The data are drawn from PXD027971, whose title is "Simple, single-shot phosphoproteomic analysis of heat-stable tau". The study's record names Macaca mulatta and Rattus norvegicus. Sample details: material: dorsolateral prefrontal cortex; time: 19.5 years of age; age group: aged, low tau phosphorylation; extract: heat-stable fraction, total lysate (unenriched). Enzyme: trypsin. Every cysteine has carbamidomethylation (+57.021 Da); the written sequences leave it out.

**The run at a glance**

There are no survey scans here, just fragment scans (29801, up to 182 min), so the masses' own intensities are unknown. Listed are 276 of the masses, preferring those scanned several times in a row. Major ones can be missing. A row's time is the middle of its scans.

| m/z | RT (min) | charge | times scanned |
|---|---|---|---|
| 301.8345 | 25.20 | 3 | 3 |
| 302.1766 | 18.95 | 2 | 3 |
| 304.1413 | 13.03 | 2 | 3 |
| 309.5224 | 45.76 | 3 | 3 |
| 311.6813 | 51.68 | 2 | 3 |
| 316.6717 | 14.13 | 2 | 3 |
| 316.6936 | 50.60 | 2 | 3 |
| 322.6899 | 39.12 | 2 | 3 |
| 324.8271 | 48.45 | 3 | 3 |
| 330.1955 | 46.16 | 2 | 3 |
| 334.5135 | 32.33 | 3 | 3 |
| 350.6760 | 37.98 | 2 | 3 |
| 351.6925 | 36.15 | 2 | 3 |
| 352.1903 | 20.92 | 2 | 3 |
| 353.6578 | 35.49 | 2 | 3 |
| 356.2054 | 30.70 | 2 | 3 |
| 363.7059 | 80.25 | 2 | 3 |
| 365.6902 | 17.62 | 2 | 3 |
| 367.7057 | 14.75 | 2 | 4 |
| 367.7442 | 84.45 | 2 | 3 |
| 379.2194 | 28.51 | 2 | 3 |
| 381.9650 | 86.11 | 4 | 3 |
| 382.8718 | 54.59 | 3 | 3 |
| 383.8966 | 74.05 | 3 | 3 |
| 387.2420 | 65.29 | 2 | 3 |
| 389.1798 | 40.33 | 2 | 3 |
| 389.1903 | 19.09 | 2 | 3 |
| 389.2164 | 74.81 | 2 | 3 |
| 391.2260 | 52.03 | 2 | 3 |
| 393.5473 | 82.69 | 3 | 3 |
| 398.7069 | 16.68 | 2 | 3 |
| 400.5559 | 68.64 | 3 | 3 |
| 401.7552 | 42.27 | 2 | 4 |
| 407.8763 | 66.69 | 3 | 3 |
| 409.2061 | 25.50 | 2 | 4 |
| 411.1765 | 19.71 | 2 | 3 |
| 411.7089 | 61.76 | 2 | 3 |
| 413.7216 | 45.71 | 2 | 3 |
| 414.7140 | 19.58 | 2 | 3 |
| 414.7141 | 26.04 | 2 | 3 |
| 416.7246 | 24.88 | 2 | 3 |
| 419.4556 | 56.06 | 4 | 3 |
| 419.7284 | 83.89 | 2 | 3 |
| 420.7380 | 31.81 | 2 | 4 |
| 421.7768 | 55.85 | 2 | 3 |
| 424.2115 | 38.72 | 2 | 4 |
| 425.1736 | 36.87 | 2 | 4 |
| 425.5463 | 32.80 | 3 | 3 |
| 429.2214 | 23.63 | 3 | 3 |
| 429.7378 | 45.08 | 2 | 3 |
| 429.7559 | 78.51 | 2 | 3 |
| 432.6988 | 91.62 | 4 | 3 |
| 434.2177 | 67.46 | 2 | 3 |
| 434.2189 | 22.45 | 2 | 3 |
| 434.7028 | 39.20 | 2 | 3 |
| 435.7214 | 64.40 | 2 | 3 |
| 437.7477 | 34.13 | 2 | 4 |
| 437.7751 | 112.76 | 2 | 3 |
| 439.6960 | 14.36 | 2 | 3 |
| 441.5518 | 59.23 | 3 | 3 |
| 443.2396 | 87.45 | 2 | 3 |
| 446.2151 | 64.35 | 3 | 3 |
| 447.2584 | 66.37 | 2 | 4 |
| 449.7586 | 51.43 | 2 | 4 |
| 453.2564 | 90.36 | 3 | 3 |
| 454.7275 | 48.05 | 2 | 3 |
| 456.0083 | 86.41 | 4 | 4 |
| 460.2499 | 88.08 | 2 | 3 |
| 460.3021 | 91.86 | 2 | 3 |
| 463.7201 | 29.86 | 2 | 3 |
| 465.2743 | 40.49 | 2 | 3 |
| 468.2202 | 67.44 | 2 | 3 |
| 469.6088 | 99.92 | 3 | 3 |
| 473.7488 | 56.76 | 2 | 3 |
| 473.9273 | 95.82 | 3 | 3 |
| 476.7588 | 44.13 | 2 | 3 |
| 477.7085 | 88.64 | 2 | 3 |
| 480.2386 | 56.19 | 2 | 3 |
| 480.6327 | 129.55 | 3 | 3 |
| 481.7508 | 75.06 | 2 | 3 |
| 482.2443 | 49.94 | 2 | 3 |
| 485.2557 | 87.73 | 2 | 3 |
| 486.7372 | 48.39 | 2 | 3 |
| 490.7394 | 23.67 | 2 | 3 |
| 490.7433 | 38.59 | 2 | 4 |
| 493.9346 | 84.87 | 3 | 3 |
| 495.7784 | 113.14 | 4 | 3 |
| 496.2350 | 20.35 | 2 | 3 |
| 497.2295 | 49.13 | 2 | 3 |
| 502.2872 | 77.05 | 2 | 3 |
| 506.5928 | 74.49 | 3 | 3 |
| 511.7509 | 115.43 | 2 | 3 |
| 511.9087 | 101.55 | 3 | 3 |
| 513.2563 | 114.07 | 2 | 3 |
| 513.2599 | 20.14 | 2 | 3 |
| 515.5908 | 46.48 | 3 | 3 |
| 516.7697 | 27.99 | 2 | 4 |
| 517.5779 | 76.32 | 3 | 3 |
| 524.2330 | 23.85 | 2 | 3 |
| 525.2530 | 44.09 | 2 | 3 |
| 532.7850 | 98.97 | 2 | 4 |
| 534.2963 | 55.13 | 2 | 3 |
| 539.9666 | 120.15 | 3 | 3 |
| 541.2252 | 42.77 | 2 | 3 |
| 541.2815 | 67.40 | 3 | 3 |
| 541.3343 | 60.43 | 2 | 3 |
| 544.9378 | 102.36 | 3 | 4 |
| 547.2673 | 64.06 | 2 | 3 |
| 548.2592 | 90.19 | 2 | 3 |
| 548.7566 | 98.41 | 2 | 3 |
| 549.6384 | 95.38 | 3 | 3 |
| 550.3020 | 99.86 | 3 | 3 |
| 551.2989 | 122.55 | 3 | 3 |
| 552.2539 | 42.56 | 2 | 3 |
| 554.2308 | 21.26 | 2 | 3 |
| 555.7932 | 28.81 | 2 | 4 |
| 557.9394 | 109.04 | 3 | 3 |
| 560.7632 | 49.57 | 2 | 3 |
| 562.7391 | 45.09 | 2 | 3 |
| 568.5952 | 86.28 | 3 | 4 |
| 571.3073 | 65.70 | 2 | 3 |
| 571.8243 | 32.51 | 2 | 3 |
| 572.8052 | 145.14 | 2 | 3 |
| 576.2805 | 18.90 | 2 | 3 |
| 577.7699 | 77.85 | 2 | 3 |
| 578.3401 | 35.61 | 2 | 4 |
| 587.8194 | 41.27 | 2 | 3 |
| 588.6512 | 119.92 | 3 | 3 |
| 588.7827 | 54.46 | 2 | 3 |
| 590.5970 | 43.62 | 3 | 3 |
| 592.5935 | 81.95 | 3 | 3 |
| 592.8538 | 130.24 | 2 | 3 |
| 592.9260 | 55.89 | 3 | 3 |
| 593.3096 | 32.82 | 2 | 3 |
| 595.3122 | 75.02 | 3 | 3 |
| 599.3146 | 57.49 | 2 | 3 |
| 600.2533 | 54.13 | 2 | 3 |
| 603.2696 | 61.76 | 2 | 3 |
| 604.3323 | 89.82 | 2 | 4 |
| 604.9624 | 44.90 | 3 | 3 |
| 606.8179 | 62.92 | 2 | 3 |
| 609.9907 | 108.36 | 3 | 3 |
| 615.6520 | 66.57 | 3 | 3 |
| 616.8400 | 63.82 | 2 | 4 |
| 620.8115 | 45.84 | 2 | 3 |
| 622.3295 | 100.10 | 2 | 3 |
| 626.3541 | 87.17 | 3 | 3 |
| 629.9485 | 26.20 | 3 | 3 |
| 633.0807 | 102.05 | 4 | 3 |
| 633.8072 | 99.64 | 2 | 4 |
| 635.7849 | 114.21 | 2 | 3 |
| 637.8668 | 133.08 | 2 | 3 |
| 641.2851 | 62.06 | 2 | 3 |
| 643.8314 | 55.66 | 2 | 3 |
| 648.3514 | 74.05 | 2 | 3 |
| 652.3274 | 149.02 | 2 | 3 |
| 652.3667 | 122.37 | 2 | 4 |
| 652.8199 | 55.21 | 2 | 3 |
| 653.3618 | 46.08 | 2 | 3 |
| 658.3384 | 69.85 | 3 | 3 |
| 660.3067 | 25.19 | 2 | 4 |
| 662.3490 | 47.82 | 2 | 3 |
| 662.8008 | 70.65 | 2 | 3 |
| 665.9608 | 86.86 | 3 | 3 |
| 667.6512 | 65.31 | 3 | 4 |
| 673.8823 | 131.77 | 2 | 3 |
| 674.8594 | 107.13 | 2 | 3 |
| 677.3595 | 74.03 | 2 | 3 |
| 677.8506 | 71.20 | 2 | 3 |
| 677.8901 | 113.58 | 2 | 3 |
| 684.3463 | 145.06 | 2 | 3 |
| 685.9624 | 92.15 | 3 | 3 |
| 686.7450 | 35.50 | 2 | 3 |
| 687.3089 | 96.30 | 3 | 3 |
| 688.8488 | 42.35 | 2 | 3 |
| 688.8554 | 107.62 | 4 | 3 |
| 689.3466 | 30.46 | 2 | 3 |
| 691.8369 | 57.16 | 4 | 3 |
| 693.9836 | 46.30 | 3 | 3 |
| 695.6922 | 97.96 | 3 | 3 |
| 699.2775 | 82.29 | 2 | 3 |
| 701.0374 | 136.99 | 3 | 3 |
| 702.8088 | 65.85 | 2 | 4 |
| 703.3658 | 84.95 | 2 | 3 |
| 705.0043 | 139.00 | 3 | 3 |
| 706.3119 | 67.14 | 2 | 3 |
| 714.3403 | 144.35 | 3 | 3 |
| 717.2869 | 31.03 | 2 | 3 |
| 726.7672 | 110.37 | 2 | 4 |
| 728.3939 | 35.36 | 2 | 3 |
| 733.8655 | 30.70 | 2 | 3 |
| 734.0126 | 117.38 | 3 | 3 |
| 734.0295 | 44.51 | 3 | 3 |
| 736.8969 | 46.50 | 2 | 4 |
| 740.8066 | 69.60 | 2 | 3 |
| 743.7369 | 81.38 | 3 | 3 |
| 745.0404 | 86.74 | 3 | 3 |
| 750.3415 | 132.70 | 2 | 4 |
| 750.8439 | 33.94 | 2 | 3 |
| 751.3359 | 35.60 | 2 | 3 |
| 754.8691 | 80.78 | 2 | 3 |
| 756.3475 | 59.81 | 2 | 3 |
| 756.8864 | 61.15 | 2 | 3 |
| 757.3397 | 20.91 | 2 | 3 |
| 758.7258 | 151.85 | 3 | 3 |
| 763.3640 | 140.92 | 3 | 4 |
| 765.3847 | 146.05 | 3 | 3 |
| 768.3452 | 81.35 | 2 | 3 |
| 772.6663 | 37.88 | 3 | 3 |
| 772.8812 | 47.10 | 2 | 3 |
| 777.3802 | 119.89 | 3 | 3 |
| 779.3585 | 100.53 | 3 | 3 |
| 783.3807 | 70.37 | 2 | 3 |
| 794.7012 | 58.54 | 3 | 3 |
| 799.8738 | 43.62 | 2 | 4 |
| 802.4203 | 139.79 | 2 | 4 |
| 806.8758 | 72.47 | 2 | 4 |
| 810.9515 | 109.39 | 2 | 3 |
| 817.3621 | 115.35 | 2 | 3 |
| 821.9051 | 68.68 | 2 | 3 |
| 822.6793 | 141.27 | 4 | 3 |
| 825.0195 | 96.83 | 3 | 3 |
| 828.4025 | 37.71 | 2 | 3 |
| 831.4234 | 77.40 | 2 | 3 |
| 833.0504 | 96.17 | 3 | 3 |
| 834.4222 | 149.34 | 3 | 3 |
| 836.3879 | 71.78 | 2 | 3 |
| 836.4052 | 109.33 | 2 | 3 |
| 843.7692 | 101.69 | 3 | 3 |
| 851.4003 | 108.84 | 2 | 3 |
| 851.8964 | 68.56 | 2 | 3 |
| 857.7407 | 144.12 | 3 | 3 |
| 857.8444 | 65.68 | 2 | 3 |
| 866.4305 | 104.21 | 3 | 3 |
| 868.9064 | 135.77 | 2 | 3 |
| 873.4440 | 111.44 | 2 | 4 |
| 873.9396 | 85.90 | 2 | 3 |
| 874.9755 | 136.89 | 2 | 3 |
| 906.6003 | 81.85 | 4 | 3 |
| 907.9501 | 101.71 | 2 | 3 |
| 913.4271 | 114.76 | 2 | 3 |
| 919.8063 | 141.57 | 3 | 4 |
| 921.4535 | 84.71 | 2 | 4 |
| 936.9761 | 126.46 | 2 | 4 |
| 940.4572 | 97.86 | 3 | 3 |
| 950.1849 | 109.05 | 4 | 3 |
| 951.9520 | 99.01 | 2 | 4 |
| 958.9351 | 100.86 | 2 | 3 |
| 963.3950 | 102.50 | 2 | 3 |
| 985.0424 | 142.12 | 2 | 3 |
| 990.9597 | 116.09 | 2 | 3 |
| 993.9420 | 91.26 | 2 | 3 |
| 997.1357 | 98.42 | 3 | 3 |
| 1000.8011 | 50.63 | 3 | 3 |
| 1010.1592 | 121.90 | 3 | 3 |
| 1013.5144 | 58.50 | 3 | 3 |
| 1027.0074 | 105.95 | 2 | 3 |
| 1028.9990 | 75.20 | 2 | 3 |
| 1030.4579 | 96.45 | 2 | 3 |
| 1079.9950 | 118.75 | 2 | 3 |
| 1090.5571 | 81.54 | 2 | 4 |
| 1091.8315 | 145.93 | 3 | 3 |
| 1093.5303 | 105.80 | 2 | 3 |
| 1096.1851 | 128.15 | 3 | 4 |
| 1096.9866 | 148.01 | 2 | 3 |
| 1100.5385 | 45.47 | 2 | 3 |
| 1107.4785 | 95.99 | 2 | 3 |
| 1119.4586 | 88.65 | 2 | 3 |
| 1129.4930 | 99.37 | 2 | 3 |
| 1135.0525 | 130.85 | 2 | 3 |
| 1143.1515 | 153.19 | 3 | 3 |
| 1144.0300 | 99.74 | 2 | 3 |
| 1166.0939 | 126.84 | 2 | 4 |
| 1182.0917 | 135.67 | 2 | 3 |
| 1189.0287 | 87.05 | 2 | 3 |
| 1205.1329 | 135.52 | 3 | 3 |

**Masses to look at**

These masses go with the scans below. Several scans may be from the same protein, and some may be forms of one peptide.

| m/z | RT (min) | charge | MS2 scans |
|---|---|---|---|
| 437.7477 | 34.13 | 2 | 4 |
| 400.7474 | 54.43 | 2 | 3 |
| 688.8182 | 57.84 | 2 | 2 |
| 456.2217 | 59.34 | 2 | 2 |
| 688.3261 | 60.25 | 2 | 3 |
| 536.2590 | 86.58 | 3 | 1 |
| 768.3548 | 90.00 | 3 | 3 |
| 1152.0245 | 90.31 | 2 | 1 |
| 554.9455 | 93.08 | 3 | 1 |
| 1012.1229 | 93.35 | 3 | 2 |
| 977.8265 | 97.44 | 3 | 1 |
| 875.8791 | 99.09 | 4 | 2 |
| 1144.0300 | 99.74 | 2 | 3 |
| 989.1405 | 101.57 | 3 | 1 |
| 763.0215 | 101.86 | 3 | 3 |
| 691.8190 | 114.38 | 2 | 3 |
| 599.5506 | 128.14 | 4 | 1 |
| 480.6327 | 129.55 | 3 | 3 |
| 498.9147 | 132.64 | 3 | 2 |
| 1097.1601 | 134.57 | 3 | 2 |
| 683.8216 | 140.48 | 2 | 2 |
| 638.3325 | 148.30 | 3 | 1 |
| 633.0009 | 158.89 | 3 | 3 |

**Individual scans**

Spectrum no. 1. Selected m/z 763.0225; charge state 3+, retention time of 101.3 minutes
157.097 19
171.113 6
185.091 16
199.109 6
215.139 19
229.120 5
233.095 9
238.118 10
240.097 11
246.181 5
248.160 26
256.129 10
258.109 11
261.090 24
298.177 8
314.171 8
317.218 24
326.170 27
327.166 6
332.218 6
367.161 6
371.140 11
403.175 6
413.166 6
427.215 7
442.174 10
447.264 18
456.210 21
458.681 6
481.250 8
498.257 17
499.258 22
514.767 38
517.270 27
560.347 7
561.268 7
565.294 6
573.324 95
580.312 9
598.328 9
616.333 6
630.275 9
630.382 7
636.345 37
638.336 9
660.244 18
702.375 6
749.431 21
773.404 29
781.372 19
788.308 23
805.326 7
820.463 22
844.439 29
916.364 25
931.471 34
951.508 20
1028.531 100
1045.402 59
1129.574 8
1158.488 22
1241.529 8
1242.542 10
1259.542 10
Identified fragments:
1028.531 y10
573.324 y5
1045.402 b8
514.767 y10++
931.471 y9
773.404 y7
844.439 y8
326.170 int(PLD)
248.160 y2
916.364 b7
261.090 b2
788.308 b6
1158.488 b9
456.210 int(PSAAE)
215.139 int(LT)
157.097 int(PS-CO)
660.244 b5
185.091 int(PS)
240.097 int(QE-H2O)
258.109 int(QE)
1259.542 b10
238.118 int(PSA-H2O)
1242.542 b10-H2O isotope
256.129 int(PSA)
233.095 a2
630.275 b10++
1241.529 b10-H2O
1129.574 y11
199.109 int(TP)
565.294 y11++
458.681 b7++
702.375 y6
171.113 int(TP-CO)
327.166 int(PSAA)
229.120 int(LD)
Ranking:
  MEFHDQQELTPSAAEPLDTK (high, 99%)

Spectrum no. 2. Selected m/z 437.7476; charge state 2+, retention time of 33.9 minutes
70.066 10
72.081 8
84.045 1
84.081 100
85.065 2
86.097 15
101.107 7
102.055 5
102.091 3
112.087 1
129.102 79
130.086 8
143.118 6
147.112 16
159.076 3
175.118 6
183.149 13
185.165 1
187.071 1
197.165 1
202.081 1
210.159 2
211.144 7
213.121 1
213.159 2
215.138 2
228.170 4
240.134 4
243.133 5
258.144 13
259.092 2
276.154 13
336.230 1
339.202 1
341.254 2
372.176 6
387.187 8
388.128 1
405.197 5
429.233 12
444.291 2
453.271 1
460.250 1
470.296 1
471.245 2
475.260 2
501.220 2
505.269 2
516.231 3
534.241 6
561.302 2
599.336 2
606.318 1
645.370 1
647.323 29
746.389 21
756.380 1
Identified fragments:
84.081 immonium K-NH3
129.102 y1-H2O
647.323 y5
746.389 y6
147.112 y1
86.097 immonium L/I
276.154 y2
258.144 y2-H2O
429.233 prec-NH3++
72.081 immonium V
387.187 y3-H2O
130.086 y1-NH3
101.107 a1
211.144 b2-NH3
534.241 y4
372.176 int(LEE)
405.197 y3
102.055 immonium E
228.170 b2
516.231 y4-H2O
341.254 b3
599.336 b5
501.220 int(LEEE)
210.159 b2-H2O
471.245 int(VLEE)
84.045 immonium E-H2O
470.296 b4
453.271 b4-NH3
Ranking:
  KVLEEEK (high, 99%)

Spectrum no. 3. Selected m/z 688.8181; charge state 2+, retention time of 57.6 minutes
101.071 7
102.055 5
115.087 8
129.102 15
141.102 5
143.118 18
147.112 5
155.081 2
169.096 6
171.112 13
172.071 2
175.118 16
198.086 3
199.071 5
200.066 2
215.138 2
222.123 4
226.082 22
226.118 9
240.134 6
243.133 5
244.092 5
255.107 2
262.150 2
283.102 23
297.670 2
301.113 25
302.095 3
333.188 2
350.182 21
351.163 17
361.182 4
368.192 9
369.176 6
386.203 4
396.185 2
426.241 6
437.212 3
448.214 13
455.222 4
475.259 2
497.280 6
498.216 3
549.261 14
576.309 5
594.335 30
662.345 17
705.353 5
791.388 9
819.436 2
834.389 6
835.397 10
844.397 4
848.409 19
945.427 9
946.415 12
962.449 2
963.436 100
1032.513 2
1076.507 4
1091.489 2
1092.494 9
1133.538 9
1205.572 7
Identified fragments:
963.436 y9
301.113 b3
283.102 b3-H2O
226.082 b2-H2O
848.409 y8
143.118 int(GI-CO)
662.345 y6
175.118 y1
549.261 y5
448.214 y4
171.112 int(GI)
946.415 y9-NH3
945.427 y9-H2O
791.388 y7
1133.538 y11
244.092 b2
102.055 a1
243.133 int(EL)
361.182 y3
302.095 int(N[Deamidated]GE)
215.138 int(LT)
396.185 b4-H2O
172.071 int(NG)
Ranking:
  ENGIN[Deamidated]GELTSADR (high, 99%)

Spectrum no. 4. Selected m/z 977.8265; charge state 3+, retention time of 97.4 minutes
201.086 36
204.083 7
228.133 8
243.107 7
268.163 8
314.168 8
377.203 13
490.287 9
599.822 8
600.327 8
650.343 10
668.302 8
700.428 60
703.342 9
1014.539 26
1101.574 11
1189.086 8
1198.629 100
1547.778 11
Identified fragments:
1198.629 y11
700.428 y6
201.086 b2
1014.539 y9
377.203 y3
1101.574 y10
1547.778 y14
650.343 y12++
490.287 y4
314.168 b3
228.133 int(IN)
600.327 y11++ isotope
599.822 y11++
243.107 int(NQ)
Ranking:
  EAINQETVQQKDTFTPSGQEPILTEK (fairly high, 90%)

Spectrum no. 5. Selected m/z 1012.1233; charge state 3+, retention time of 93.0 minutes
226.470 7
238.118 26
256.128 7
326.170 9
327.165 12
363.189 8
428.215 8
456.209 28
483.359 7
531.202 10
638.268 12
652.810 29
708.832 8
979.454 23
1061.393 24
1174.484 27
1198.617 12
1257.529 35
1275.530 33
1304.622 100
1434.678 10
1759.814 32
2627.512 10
Identified fragments:
1304.622 y11
1257.529 b10-H2O
1275.530 b10
1759.814 y16
652.810 y11++
456.209 int(PSAAE)
1174.484 b9
238.118 int(PSA-H2O)
1061.393 b8
979.454 y8
327.165 int(PSAA)
638.268 b10++
531.202 b8++
326.170 int(PLD)
708.832 y12-NH3++
363.189 y3
256.128 int(PSA)
Ranking:
  M[Oxidation]EFHDQQELTPSAAEPLDTKEEESEK (low, 60%)

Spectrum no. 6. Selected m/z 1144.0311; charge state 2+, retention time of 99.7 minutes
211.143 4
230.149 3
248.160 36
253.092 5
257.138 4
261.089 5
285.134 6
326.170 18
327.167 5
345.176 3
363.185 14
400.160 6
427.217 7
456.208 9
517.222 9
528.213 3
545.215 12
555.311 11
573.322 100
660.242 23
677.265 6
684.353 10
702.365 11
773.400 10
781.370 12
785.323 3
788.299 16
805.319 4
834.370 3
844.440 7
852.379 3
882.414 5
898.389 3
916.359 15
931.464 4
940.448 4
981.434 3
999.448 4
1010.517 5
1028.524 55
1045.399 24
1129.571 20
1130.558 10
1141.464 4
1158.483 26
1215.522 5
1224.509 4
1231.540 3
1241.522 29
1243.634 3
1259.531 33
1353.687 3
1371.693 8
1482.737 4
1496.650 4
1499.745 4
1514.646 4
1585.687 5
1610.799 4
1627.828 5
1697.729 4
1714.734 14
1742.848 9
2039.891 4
Same neutral mass as scan 1, in a different charge state, but 2 min earlier. Recurring here: scan 1's y2, y5, y6, y7, y8, y9, y10 and y11.
Identified fragments:
573.322 y5
1028.524 y10
248.160 y2
1259.531 b10
1241.522 b10-H2O
1158.483 b9
1045.399 b8
660.242 b5
1129.571 y11
326.170 int(PLD)
788.299 b6
916.359 b7
1714.734 b15
363.185 y3
545.215 b4
702.365 y6
555.311 y5-H2O
773.400 y7
684.353 y6-H2O
517.222 a4
456.208 int(PSAAE)
1742.848 y16
1371.693 y13
844.440 y8
427.217 int(PLDT)
400.160 int(FHD)
285.134 int(FH)
1585.687 b14
253.092 int(HD)
1010.517 y10-H2O
261.089 b2
327.167 int(PSAA)
2039.891 b18
257.138 int(FH-CO)
931.464 y9
1482.737 y14-NH3
1514.646 b13
1141.464 b9-NH3
1499.745 y14
1496.650 b13-H2O
211.143 int(PL)
940.448 y17++
230.149 y2-H2O
345.176 y3-H2O
1353.687 y13-H2O
1231.540 a10
Ranking:
  MEFHDQQELTPSAAEPLDTK (high, 99%)

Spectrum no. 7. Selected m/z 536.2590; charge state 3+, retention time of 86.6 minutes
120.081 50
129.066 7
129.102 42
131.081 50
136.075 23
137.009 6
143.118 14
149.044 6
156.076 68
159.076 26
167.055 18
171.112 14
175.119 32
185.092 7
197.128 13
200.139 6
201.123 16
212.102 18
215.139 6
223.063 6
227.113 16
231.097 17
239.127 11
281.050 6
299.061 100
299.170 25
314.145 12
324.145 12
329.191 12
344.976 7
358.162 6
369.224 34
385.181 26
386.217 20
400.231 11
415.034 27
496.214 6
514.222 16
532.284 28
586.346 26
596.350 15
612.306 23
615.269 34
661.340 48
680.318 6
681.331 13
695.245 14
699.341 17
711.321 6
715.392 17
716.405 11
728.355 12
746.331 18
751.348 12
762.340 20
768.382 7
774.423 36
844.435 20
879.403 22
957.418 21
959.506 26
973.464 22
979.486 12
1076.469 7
Identified fragments:
156.076 y1
615.269 y6
385.181 y4
879.403 b8
514.222 y5
227.113 y2
728.355 y7
314.145 y3
751.348 b7
711.321 y13-NH3++
680.318 b6
496.214 y5-H2O
Ranking:
  APHWTSAQLTEASAH (high, 99%)

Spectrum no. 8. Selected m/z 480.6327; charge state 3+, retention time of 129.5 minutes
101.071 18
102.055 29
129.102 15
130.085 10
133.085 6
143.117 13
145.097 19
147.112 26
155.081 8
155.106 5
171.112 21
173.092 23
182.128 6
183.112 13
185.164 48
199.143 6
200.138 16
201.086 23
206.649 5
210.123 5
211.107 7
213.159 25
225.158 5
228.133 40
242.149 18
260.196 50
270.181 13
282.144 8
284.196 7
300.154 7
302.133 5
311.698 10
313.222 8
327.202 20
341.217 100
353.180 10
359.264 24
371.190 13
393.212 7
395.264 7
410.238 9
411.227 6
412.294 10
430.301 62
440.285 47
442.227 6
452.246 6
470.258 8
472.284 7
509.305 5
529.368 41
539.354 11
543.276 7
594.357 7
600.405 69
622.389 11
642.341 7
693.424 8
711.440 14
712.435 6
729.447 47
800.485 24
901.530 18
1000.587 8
Identified fragments:
341.217 b3
600.405 y6
430.301 y4
260.196 y2
185.164 a2
440.285 b4
729.447 y7
529.368 y5
228.133 int(VQ)
102.055 immonium E
147.112 y1
213.159 b2
800.485 y8
359.264 y3
173.092 int(TA)
201.086 int(AE)
171.112 int(AV)
327.202 int(VQV)
145.097 int(TA-CO)
101.071 immonium Q
901.530 y9
242.149 int(AVA)
200.138 int(VQ-CO)
129.102 y1-H2O
711.440 b7
143.117 int(AV-CO)
371.190 int(AEAV)
270.181 int(VAV)
539.354 b5
622.389 b6-H2O
130.085 y1-NH3
313.222 a3
155.081 int(TA-H2O)
693.424 b7-H2O
282.144 int(EAV-H2O)
284.196 int(AVL)
300.154 int(EAV)
199.143 int(VV)
302.133 int(TAE)
Ranking:
  IVQVVTAEAVAVLK (high, 99%)

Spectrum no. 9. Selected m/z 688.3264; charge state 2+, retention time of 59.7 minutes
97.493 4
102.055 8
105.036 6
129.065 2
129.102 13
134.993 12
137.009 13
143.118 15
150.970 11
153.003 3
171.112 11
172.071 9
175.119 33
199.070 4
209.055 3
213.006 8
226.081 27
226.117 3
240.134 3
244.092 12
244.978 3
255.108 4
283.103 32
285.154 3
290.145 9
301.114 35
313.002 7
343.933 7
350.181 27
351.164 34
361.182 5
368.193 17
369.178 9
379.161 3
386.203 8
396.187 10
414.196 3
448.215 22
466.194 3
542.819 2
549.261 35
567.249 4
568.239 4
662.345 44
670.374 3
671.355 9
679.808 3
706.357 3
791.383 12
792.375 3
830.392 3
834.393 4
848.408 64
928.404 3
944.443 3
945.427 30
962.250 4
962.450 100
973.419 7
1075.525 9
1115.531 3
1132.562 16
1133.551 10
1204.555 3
Relative to scan 3, the neutral mass is about 0.98 Da lighter. Recurring here: scan 3's b3, y1, y3, y4, y5, y6, y7 and y8. Shifted by that mass: that scan's y9 to 962.450, y11 to 1132.562.
Identified fragments:
962.450 y9
848.408 y8
662.345 y6
301.114 b3
549.261 y5
175.119 y1
283.103 b3-H2O
945.427 y9-NH3
226.081 b2-H2O
448.215 y4
1132.562 y11
143.118 int(GI-CO)
244.092 b2
791.383 y7
171.112 int(GI)
396.187 b4-H2O
1075.525 y10
172.071 int(NG)
290.145 y2
102.055 a1
386.203 a4
361.182 y3
567.249 b6-H2O
568.239 b6-NH3
285.154 int(NGI)
414.196 b4
944.443 y9-H2O
830.392 y8-H2O
1115.531 y11-NH3
679.808 prec-NH3++
Ranking:
  ENGINGELTSADR (high, 99%)

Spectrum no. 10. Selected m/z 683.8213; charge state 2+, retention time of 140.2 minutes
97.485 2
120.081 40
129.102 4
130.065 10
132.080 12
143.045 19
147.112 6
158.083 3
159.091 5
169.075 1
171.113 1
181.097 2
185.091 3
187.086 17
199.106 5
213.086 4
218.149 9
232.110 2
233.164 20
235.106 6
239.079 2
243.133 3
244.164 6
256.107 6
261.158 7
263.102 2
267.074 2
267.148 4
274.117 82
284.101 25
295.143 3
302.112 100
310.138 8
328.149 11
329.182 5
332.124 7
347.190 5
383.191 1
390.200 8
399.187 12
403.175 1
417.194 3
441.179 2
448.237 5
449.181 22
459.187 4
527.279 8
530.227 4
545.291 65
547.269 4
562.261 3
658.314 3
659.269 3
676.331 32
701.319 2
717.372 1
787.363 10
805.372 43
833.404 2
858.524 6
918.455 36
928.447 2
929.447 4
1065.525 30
Identified fragments:
302.112 b2
274.117 a2
545.291 y5
805.372 y7
120.081 immonium F
918.455 y8
676.331 y6
1065.525 y9
284.101 b2-H2O
449.181 b3
233.164 int(FI-CO)
399.187 int(PTEA)
328.149 int(PTE)
787.363 y7-H2O
218.149 y2
310.138 int(PTE-H2O)
390.200 int(FIE)
527.279 y5-H2O
261.158 int(FI)
147.112 y1
347.190 y3
448.237 y4
159.091 immonium W
199.106 int(PT)
329.182 y3-H2O
129.102 y1-H2O
459.187 int(EMPT)
658.314 y6-H2O
562.261 b4
243.133 int(IE)
181.097 int(PT-H2O)
171.113 int(PT-CO)
Ranking:
  DWFIEMPTEAK (high, 99%)

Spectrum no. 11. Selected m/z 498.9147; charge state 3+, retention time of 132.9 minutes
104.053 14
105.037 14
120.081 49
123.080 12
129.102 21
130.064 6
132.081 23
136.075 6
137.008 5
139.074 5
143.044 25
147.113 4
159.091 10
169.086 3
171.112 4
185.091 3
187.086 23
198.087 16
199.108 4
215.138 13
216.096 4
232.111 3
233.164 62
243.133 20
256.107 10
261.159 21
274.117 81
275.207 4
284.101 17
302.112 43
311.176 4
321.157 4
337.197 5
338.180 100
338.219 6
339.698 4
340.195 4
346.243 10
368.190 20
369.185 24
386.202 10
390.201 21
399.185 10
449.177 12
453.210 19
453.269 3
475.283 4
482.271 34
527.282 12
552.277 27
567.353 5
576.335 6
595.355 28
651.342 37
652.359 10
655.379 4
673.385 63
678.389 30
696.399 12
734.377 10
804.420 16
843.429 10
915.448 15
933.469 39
Compared with scan 10, the neutral mass is about 128.09 Da heavier. The peaks in common include that scan's b2, b3 and y1. Shifted by that mass: that scan's y2 to 346.243 (y3 here), y3 to 475.283 (y4 here), y4 to 576.335 (y5 here), y5 to 673.385 (y6 here), y6 to 804.420 (y7 here).
Identified fragments:
274.117 a2
673.385 y6
120.081 immonium F
302.112 b2
933.469 y8
129.102 y1-H2O
390.201 int(FIE)
284.101 b2-H2O
804.420 y7
915.448 y8-H2O
104.053 immonium M
449.177 b3
527.282 int(PTEAK)
346.243 y3
399.185 int(PTEA)
159.091 immonium W
576.335 y5
337.197 y6++
147.113 y1
655.379 y6-H2O
275.207 y2
475.283 y4
Ranking:
  DWFIEMPTEAKK (high, 99%)
Probably mixed in: RPDLLTM[Oxidation]VVDYR (3+, m/z 498.60): y2 338.180, b3 369.185, y3 453.210, b4 482.271, y4 552.277, b5 595.355, y5 651.342, b6 696.399

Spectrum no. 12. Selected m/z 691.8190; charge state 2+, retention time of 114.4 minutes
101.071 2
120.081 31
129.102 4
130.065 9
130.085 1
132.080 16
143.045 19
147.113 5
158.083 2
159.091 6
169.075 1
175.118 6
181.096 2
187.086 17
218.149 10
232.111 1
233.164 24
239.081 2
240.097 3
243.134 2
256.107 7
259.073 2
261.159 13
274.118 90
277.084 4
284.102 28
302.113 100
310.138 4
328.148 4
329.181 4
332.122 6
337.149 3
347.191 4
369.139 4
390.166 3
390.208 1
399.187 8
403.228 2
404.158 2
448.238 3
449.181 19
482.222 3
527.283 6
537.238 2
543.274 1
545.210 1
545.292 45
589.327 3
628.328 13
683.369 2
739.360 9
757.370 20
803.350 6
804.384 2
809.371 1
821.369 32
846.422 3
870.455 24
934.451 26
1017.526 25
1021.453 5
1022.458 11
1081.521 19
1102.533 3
Relative to scan 10, the neutral mass is about 16.00 Da heavier. Recurring here: that scan's b2, b3, y1, y2, y3, y4 and y5. Shifted by that mass: scan 10's y7 to 821.369, y8 to 934.451, y9 to 1081.521.
Identified fragments:
302.113 b2
274.118 a2
545.292 y5
821.369 y7
120.081 immonium F
284.102 b2-H2O
934.451 y8
1017.526 y9-CH4SO
870.455 y8-CH4SO
233.164 int(FI-CO)
757.370 y7-CH4SO
449.181 b3
1081.521 y9
628.328 y6-CH4SO
261.159 int(FI)
218.149 y2
399.187 int(PTEA)
527.283 y5-H2O
159.091 immonium W
147.113 y1
310.138 int(PTE-H2O)
347.191 y3
277.084 int(EM[Oxidation])
329.181 y3-H2O
129.102 y1-H2O
328.148 int(PTE)
448.238 y4
390.166 int(IEM[Oxidation])
243.134 int(IE)
537.238 int(FIEM[Oxidation])
259.073 int(EM[Oxidation]-H2O)
130.085 y1-NH3
Ranking:
  DWFIEM[Oxidation]PTEAK (high, 99%)

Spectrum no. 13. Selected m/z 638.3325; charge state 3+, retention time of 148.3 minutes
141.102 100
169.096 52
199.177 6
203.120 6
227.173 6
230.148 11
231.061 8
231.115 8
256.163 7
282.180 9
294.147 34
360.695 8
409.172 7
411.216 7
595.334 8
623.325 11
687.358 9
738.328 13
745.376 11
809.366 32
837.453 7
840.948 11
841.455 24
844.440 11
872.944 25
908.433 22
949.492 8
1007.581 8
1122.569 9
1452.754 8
Identified fragments:
141.102 a2
169.096 b2
294.147 y2
809.366 y7
872.944 y16++
908.433 y8
738.328 y6
623.325 int(PALFGH)
840.948 y16-CH4SO++
230.148 y2-CH4SO
844.440 y8-CH4SO
282.180 int(PAL)
1122.569 y10
409.172 y3
Ranking:
  APPALFGHTLVASLEDM[Oxidation]K (fairly high, 90%)

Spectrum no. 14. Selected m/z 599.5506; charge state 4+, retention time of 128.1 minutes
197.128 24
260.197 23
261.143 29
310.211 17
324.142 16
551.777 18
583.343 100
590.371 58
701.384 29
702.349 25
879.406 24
Identified fragments:
583.343 y5
702.349 y13++
879.406 b8
260.197 y2
551.777 y10++
324.142 int(HW)
Ranking:
  APHWTSAQLTEASAHSHPPEIK (low, 60%)

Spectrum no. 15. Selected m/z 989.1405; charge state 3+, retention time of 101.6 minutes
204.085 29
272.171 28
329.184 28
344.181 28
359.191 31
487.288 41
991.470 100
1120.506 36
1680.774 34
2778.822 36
Identified fragments:
991.470 y8
487.288 y4
1120.506 y9
1680.774 y14
359.191 y3
329.184 b3
Ranking:
  SLQQTSGPATAKDGFNIEEPYEDKPDK (low, 60%)

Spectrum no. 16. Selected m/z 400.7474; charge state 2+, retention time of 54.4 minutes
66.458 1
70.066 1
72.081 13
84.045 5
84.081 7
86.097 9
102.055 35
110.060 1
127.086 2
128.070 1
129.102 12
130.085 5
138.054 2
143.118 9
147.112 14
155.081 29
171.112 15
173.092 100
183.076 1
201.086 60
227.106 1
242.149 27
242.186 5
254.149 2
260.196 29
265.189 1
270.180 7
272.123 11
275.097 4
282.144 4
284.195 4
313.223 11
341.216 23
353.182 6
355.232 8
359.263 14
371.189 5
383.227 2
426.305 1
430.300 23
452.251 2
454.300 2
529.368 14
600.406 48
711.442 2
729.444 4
Compared with scan 8, this peptide measures about 639.40 Da lighter. Shared peaks include that scan's y1, y2, y3, y4, y5, y6 and y7.
Identified fragments:
173.092 a2
201.086 b2
600.406 y6
102.055 immonium E
260.196 y2
242.149 int(AVA)
341.216 int(AVAV)
430.300 y4
171.112 int(AV)
147.112 y1
529.368 y5
359.263 y3
72.081 immonium V
129.102 y1-H2O
272.123 b3
143.118 int(AV-CO)
86.097 immonium L/I
270.180 int(VAV)
84.081 immonium K-NH3
353.182 b4-H2O
84.045 immonium E-H2O
242.186 y2-H2O
130.085 y1-NH3
371.189 b4
729.444 y7
284.195 int(AVL)
711.442 y7-H2O
183.076 b2-H2O
265.189 y5++
Ranking:
  AEAVAVLK (high, 99%)

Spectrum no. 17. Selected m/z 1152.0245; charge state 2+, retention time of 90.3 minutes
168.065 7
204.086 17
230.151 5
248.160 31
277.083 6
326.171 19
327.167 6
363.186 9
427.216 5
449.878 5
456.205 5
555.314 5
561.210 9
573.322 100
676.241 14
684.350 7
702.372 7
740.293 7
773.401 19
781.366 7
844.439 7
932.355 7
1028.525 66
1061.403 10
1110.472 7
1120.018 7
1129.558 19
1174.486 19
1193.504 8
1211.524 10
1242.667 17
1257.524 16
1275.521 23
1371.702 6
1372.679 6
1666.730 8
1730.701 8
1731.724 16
Against scan 6, the neutral mass is about 15.99 Da heavier. Shared peaks include that scan's y3, y5, y6, y7, y8, y10, y11 and y13. Shifted by that mass: that scan's b2 to 277.083, b4 to 561.210, b5 to 676.241, b7 to 932.355, b8 to 1061.403.
Identified fragments:
573.322 y5
1028.525 y10
248.160 y2
1275.521 b10
773.401 y7
1129.558 y11
326.171 int(PLD)
1174.486 b9
1242.667 y12
1257.524 b10-H2O
676.241 b5
1061.403 b8
1211.524 b10-CH4SO
561.210 b4
363.186 y3
1666.730 b15-CH4SO
1730.701 b15
844.439 y8
932.355 b7
702.372 y6
740.293 b6-CH4SO
684.350 y6-H2O
1371.702 y13
277.083 b2
327.167 int(PSAA)
555.314 y5-H2O
427.216 int(PLDT)
456.205 int(PSAAE)
230.151 y2-H2O
Ranking:
  M[Oxidation]EFHDQQELTPSAAEPLDTK (high, 99%)

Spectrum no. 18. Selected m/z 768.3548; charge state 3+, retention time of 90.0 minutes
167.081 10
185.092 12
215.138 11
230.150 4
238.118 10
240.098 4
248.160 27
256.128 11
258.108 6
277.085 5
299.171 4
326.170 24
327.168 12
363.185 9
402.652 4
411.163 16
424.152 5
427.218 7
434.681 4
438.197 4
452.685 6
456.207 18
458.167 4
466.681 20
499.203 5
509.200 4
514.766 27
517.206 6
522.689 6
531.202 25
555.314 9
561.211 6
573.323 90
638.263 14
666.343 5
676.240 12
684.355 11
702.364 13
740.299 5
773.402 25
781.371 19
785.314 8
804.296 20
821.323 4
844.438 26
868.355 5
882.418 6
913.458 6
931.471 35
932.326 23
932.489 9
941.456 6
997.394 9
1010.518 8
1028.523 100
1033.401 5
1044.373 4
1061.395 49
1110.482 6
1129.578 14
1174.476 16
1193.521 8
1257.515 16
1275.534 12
Same neutral mass as scan 17, at another charge and at about the same time. The peaks in common include that scan's y2, y3, y5, y6, y7, y8, y10 and y11.
Identified fragments:
1028.523 y10
573.323 y5
1061.395 b8
931.471 y9
248.160 y2
514.766 y10++
844.438 y8
773.402 y7
531.202 b8++
326.170 int(PLD)
466.681 b7++
804.296 b6
456.207 int(PSAAE)
1174.476 b9
1257.515 b10-H2O
638.263 b10++
1129.578 y11
702.364 y6
676.240 b5
185.092 int(PS)
327.168 int(PSAA)
1275.534 b10
256.128 int(PSA)
684.355 y6-H2O
215.138 int(LT)
238.118 int(PSA-H2O)
167.081 int(PS-H2O)
997.394 b8-CH4SO
363.185 y3
555.314 y5-H2O
1010.518 y10-H2O
427.218 int(PLDT)
1110.482 b9-CH4SO
561.211 b4
258.108 int(QE)
522.689 b8-NH3++
913.458 y9-H2O
868.355 b7-CH4SO
277.085 b2
424.152 b3
1033.401 a8
740.299 b6-CH4SO
240.098 int(QE-H2O)
1044.373 b8-NH3
402.652 b6++
230.150 y2-H2O
458.167 b7-NH3++
Ranking:
  M[Oxidation]EFHDQQELTPSAAEPLDTK (high, 99%)

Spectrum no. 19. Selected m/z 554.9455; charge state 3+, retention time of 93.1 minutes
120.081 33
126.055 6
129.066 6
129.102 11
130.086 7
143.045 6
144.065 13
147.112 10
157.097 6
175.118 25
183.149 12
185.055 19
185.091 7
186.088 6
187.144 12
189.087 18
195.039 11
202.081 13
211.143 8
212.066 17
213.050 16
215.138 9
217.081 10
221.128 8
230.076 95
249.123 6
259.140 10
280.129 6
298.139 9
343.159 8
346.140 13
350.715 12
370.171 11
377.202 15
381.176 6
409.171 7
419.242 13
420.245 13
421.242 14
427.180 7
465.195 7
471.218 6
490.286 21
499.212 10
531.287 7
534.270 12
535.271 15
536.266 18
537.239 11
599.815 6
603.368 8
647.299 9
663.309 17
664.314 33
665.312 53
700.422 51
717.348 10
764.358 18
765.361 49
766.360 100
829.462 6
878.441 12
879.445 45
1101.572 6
Against scan 4, this peptide measures about 1268.64 Da lighter. Recurring here: scan 4's y3, y4, y6, y10 and y11++.
Identified fragments:
700.422 y6
120.081 immonium F
490.286 y4
189.087 a2
377.202 y3
346.140 b3-H2O
350.715 y6++
129.102 y1-H2O
370.171 int(PSGQ)
217.081 b2
499.212 int(PSGQE)
147.112 y1
603.368 y5
465.195 b4
130.086 y1-NH3
1101.572 y10
599.815 y11++
829.462 y7
Ranking:
  DTFTPSGQEPILTEK (high, 99%)
Probably mixed in: DNLTEDIMR (2+, m/z 553.76): y1 175.118, b2 230.076, b3 343.159, y3 419.242, y4 534.270, y5 663.309, y6 764.358

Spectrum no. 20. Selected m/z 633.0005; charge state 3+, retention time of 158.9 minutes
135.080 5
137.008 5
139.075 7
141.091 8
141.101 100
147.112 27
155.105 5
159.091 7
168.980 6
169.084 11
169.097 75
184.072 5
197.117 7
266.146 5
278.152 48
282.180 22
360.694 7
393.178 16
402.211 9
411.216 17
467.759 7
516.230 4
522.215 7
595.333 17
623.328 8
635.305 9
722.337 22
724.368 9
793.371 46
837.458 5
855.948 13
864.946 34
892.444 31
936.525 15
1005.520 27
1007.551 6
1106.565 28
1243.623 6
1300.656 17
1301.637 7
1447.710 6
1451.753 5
Relative to scan 13, this peptide measures about 16.00 Da lighter. Recurring here: scan 13's b2. Shifted by that mass: that scan's y2 to 278.152, y3 to 393.178, y6 to 722.337, y7 to 793.371, y8 to 892.444.
Identified fragments:
141.101 a2
169.097 b2
278.152 y2
793.371 y7
864.946 y16++
892.444 y8
1106.565 y10
147.112 y1
1005.520 y9
282.180 int(PAL)
722.337 y6
1300.656 y12
393.178 y3
855.948 y16-H2O++
724.368 y13++
635.305 y5
623.328 int(PALFGH)
522.215 y4
1243.623 y11
1447.710 y13
266.146 b3
Ranking:
  APPALFGHTLVASLEDMK (high, 99%)

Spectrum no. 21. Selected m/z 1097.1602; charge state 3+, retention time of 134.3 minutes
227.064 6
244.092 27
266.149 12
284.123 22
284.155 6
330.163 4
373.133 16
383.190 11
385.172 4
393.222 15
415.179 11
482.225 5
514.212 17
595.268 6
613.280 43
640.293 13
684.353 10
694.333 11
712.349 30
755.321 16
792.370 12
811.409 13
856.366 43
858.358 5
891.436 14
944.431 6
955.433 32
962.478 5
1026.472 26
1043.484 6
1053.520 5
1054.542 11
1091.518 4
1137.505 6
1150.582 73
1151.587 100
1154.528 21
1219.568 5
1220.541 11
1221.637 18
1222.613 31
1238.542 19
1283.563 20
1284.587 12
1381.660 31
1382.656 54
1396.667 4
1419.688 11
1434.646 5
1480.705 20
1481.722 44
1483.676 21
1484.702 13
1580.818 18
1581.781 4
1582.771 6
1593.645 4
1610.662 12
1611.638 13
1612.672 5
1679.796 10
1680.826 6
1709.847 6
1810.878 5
Identified fragments:
856.366 y8
955.433 y9
244.092 b2
1026.472 y10
1483.676 y14
1154.528 y11
1283.563 y12
373.133 b3
755.321 y7
891.436 y9-CH4SO
640.293 y6
1610.662 b14
792.370 y8-CH4SO
415.179 int(PTTD)
1419.688 y14-CH4SO
1679.796 y16
227.064 b2-NH3
1137.505 y11-NH3
1582.771 y15
1219.568 y12-CH4SO
962.478 y10-CH4SO
482.225 y4
1396.667 y13
330.163 int(SLE)
1593.645 b14-NH3
Ranking:
  DQEPTTDMSKQDSFPVSLEQAVTDSAM[Oxidation]TSK (fairly high, 90%)
Probably mixed in: VPADTEVVCAPPTAYIDFAR (2+, m/z 1096.54): b4 383.190, y3 393.222, b6 613.280, b7 712.349, b8 811.409, y10 1150.582

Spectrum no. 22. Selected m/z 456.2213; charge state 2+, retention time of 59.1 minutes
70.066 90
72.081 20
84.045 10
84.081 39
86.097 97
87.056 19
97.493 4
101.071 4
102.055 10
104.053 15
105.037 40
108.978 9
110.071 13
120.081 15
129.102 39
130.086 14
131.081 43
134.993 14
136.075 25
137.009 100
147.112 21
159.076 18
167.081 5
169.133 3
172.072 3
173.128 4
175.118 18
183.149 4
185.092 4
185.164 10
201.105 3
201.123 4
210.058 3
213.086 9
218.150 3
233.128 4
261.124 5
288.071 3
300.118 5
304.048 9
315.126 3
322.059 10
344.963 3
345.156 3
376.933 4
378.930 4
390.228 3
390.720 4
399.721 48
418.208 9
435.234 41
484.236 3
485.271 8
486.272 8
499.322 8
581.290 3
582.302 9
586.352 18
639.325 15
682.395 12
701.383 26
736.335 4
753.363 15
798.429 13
Identified fragments:
70.066 immonium P
131.081 a2
435.234 y3
136.075 immonium Y
87.056 immonium N
159.076 b2
175.118 y1
753.363 y6
120.081 immonium F
639.325 y5
418.208 y3-NH3
582.302 y4
736.335 y6-NH3
Ranking:
  SANGFPYR (high, 99%)
Probably mixed in: LPDSPALAK (2+, m/z 456.26): y1 147.112, y2 218.150, y5 499.322, b6 581.290, y6 586.352, y7 701.383, y8 798.429

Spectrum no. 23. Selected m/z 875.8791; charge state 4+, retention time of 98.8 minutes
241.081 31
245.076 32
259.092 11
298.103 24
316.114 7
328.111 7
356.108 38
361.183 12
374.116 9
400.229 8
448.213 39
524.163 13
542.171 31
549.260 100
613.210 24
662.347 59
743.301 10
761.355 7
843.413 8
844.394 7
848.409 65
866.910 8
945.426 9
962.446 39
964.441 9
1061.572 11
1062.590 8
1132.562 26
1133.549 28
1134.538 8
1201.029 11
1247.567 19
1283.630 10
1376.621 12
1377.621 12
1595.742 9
Compared with scan 3, this peptide measures about 2123.87 Da heavier. Shared peaks include scan 3's y3, y4, y5, y6 and y8.
Identified fragments:
549.260 y5
848.409 y8
662.347 y6
962.446 y9
448.213 y4
356.108 b3-H2O
245.076 b2
241.081 int(EE-H2O)
542.171 b5-H2O
1132.562 y11
298.103 int(EEG-H2O)
613.210 b6-H2O
1247.567 y12
1377.621 y13 isotope
1376.621 y13
361.183 y3
259.092 int(EE)
945.426 y9-NH3
374.116 b3
316.114 int(EEG)
Ranking:
  EDEEGAFGEHGSQGTYSNTKEN[Deamidated]GINGELTSADR (fairly high, 90%)

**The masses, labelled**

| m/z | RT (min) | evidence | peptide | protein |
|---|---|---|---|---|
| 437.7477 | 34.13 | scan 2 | KVLEEEK | Microtubule-associated protein (G7N8T0) |
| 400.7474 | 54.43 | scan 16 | AEAVAVLK | Microtubule-associated protein (G7N8T0) |
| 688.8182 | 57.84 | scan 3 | ENGIN[Deamidated]GELTSADR | Microtubule-associated protein (G7N8T0) |
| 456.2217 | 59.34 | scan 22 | SANGFPYR | Microtubule-associated protein (G7N8T0) |
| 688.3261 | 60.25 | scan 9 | ENGINGELTSADR | Microtubule-associated protein (G7N8T0) |
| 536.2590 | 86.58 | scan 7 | APHWTSAQLTEASAH | Microtubule-associated protein (G7N8T0) |
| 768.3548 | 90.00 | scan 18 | M[Oxidation]EFHDQQELTPSAAEPLDTK | Microtubule-associated protein (G7N8T0) |
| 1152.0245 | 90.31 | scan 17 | M[Oxidation]EFHDQQELTPSAAEPLDTK | Microtubule-associated protein (G7N8T0) |
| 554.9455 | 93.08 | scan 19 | DTFTPSGQEPILTEK | Microtubule-associated protein (G7N8T0) |
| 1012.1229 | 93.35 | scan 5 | M[Oxidation]EFHDQQELTPSAAEPLDTKEEESEK (uncertain) | Microtubule-associated protein (G7N8T0), if the peptide is right |
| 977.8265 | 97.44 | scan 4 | EAINQETVQQKDTFTPSGQEPILTEK | Microtubule-associated protein (G7N8T0) |
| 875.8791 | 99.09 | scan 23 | EDEEGAFGEHGSQGTYSNTKEN[Deamidated]GINGELTSADR | Microtubule-associated protein (G7N8T0) |
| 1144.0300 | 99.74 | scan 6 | MEFHDQQELTPSAAEPLDTK | Microtubule-associated protein (G7N8T0) |
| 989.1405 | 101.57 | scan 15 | SLQQTSGPATAKDGFNIEEPYEDKPDK (uncertain) | Microtubule-associated protein (G7N8T0), if the peptide is right |
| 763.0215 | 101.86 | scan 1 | MEFHDQQELTPSAAEPLDTK | Microtubule-associated protein (G7N8T0) |
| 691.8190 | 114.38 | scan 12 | DWFIEM[Oxidation]PTEAK | Microtubule-associated protein (G7N8T0) |
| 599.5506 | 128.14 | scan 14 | APHWTSAQLTEASAHSHPPEIK (uncertain) | Microtubule-associated protein (G7N8T0), if the peptide is right |
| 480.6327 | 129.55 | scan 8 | IVQVVTAEAVAVLK | Microtubule-associated protein (G7N8T0) |
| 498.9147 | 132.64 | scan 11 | DWFIEMPTEAKK | Microtubule-associated protein (G7N8T0) |
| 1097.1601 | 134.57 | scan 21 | DQEPTTDMSKQDSFPVSLEQAVTDSAM[Oxidation]TSK | Microtubule-associated protein (G7N8T0) |
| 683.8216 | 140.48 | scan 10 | DWFIEMPTEAK | Microtubule-associated protein (G7N8T0) |
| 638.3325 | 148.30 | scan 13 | APPALFGHTLVASLEDM[Oxidation]K | Microtubule-associated protein (G7N8T0) |
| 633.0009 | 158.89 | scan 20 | APPALFGHTLVASLEDMK | Microtubule-associated protein (G7N8T0) |

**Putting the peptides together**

- Scans 1, 2, 3, 4, 6, 7, 8, 9, 10, 11, 12, 13, 16, 17, 18, 19, 20, 21, 22 and 23: 14 peptides of Microtubule-associated protein (EGK_04746, G7N8T0). These scans cover residues 11-25, 44-84, 94-107, 159-178, 221-238, 264-275, 406-438 and 486-515 of its 1827 residues. Scans 5, 14 and 15 may belong here too.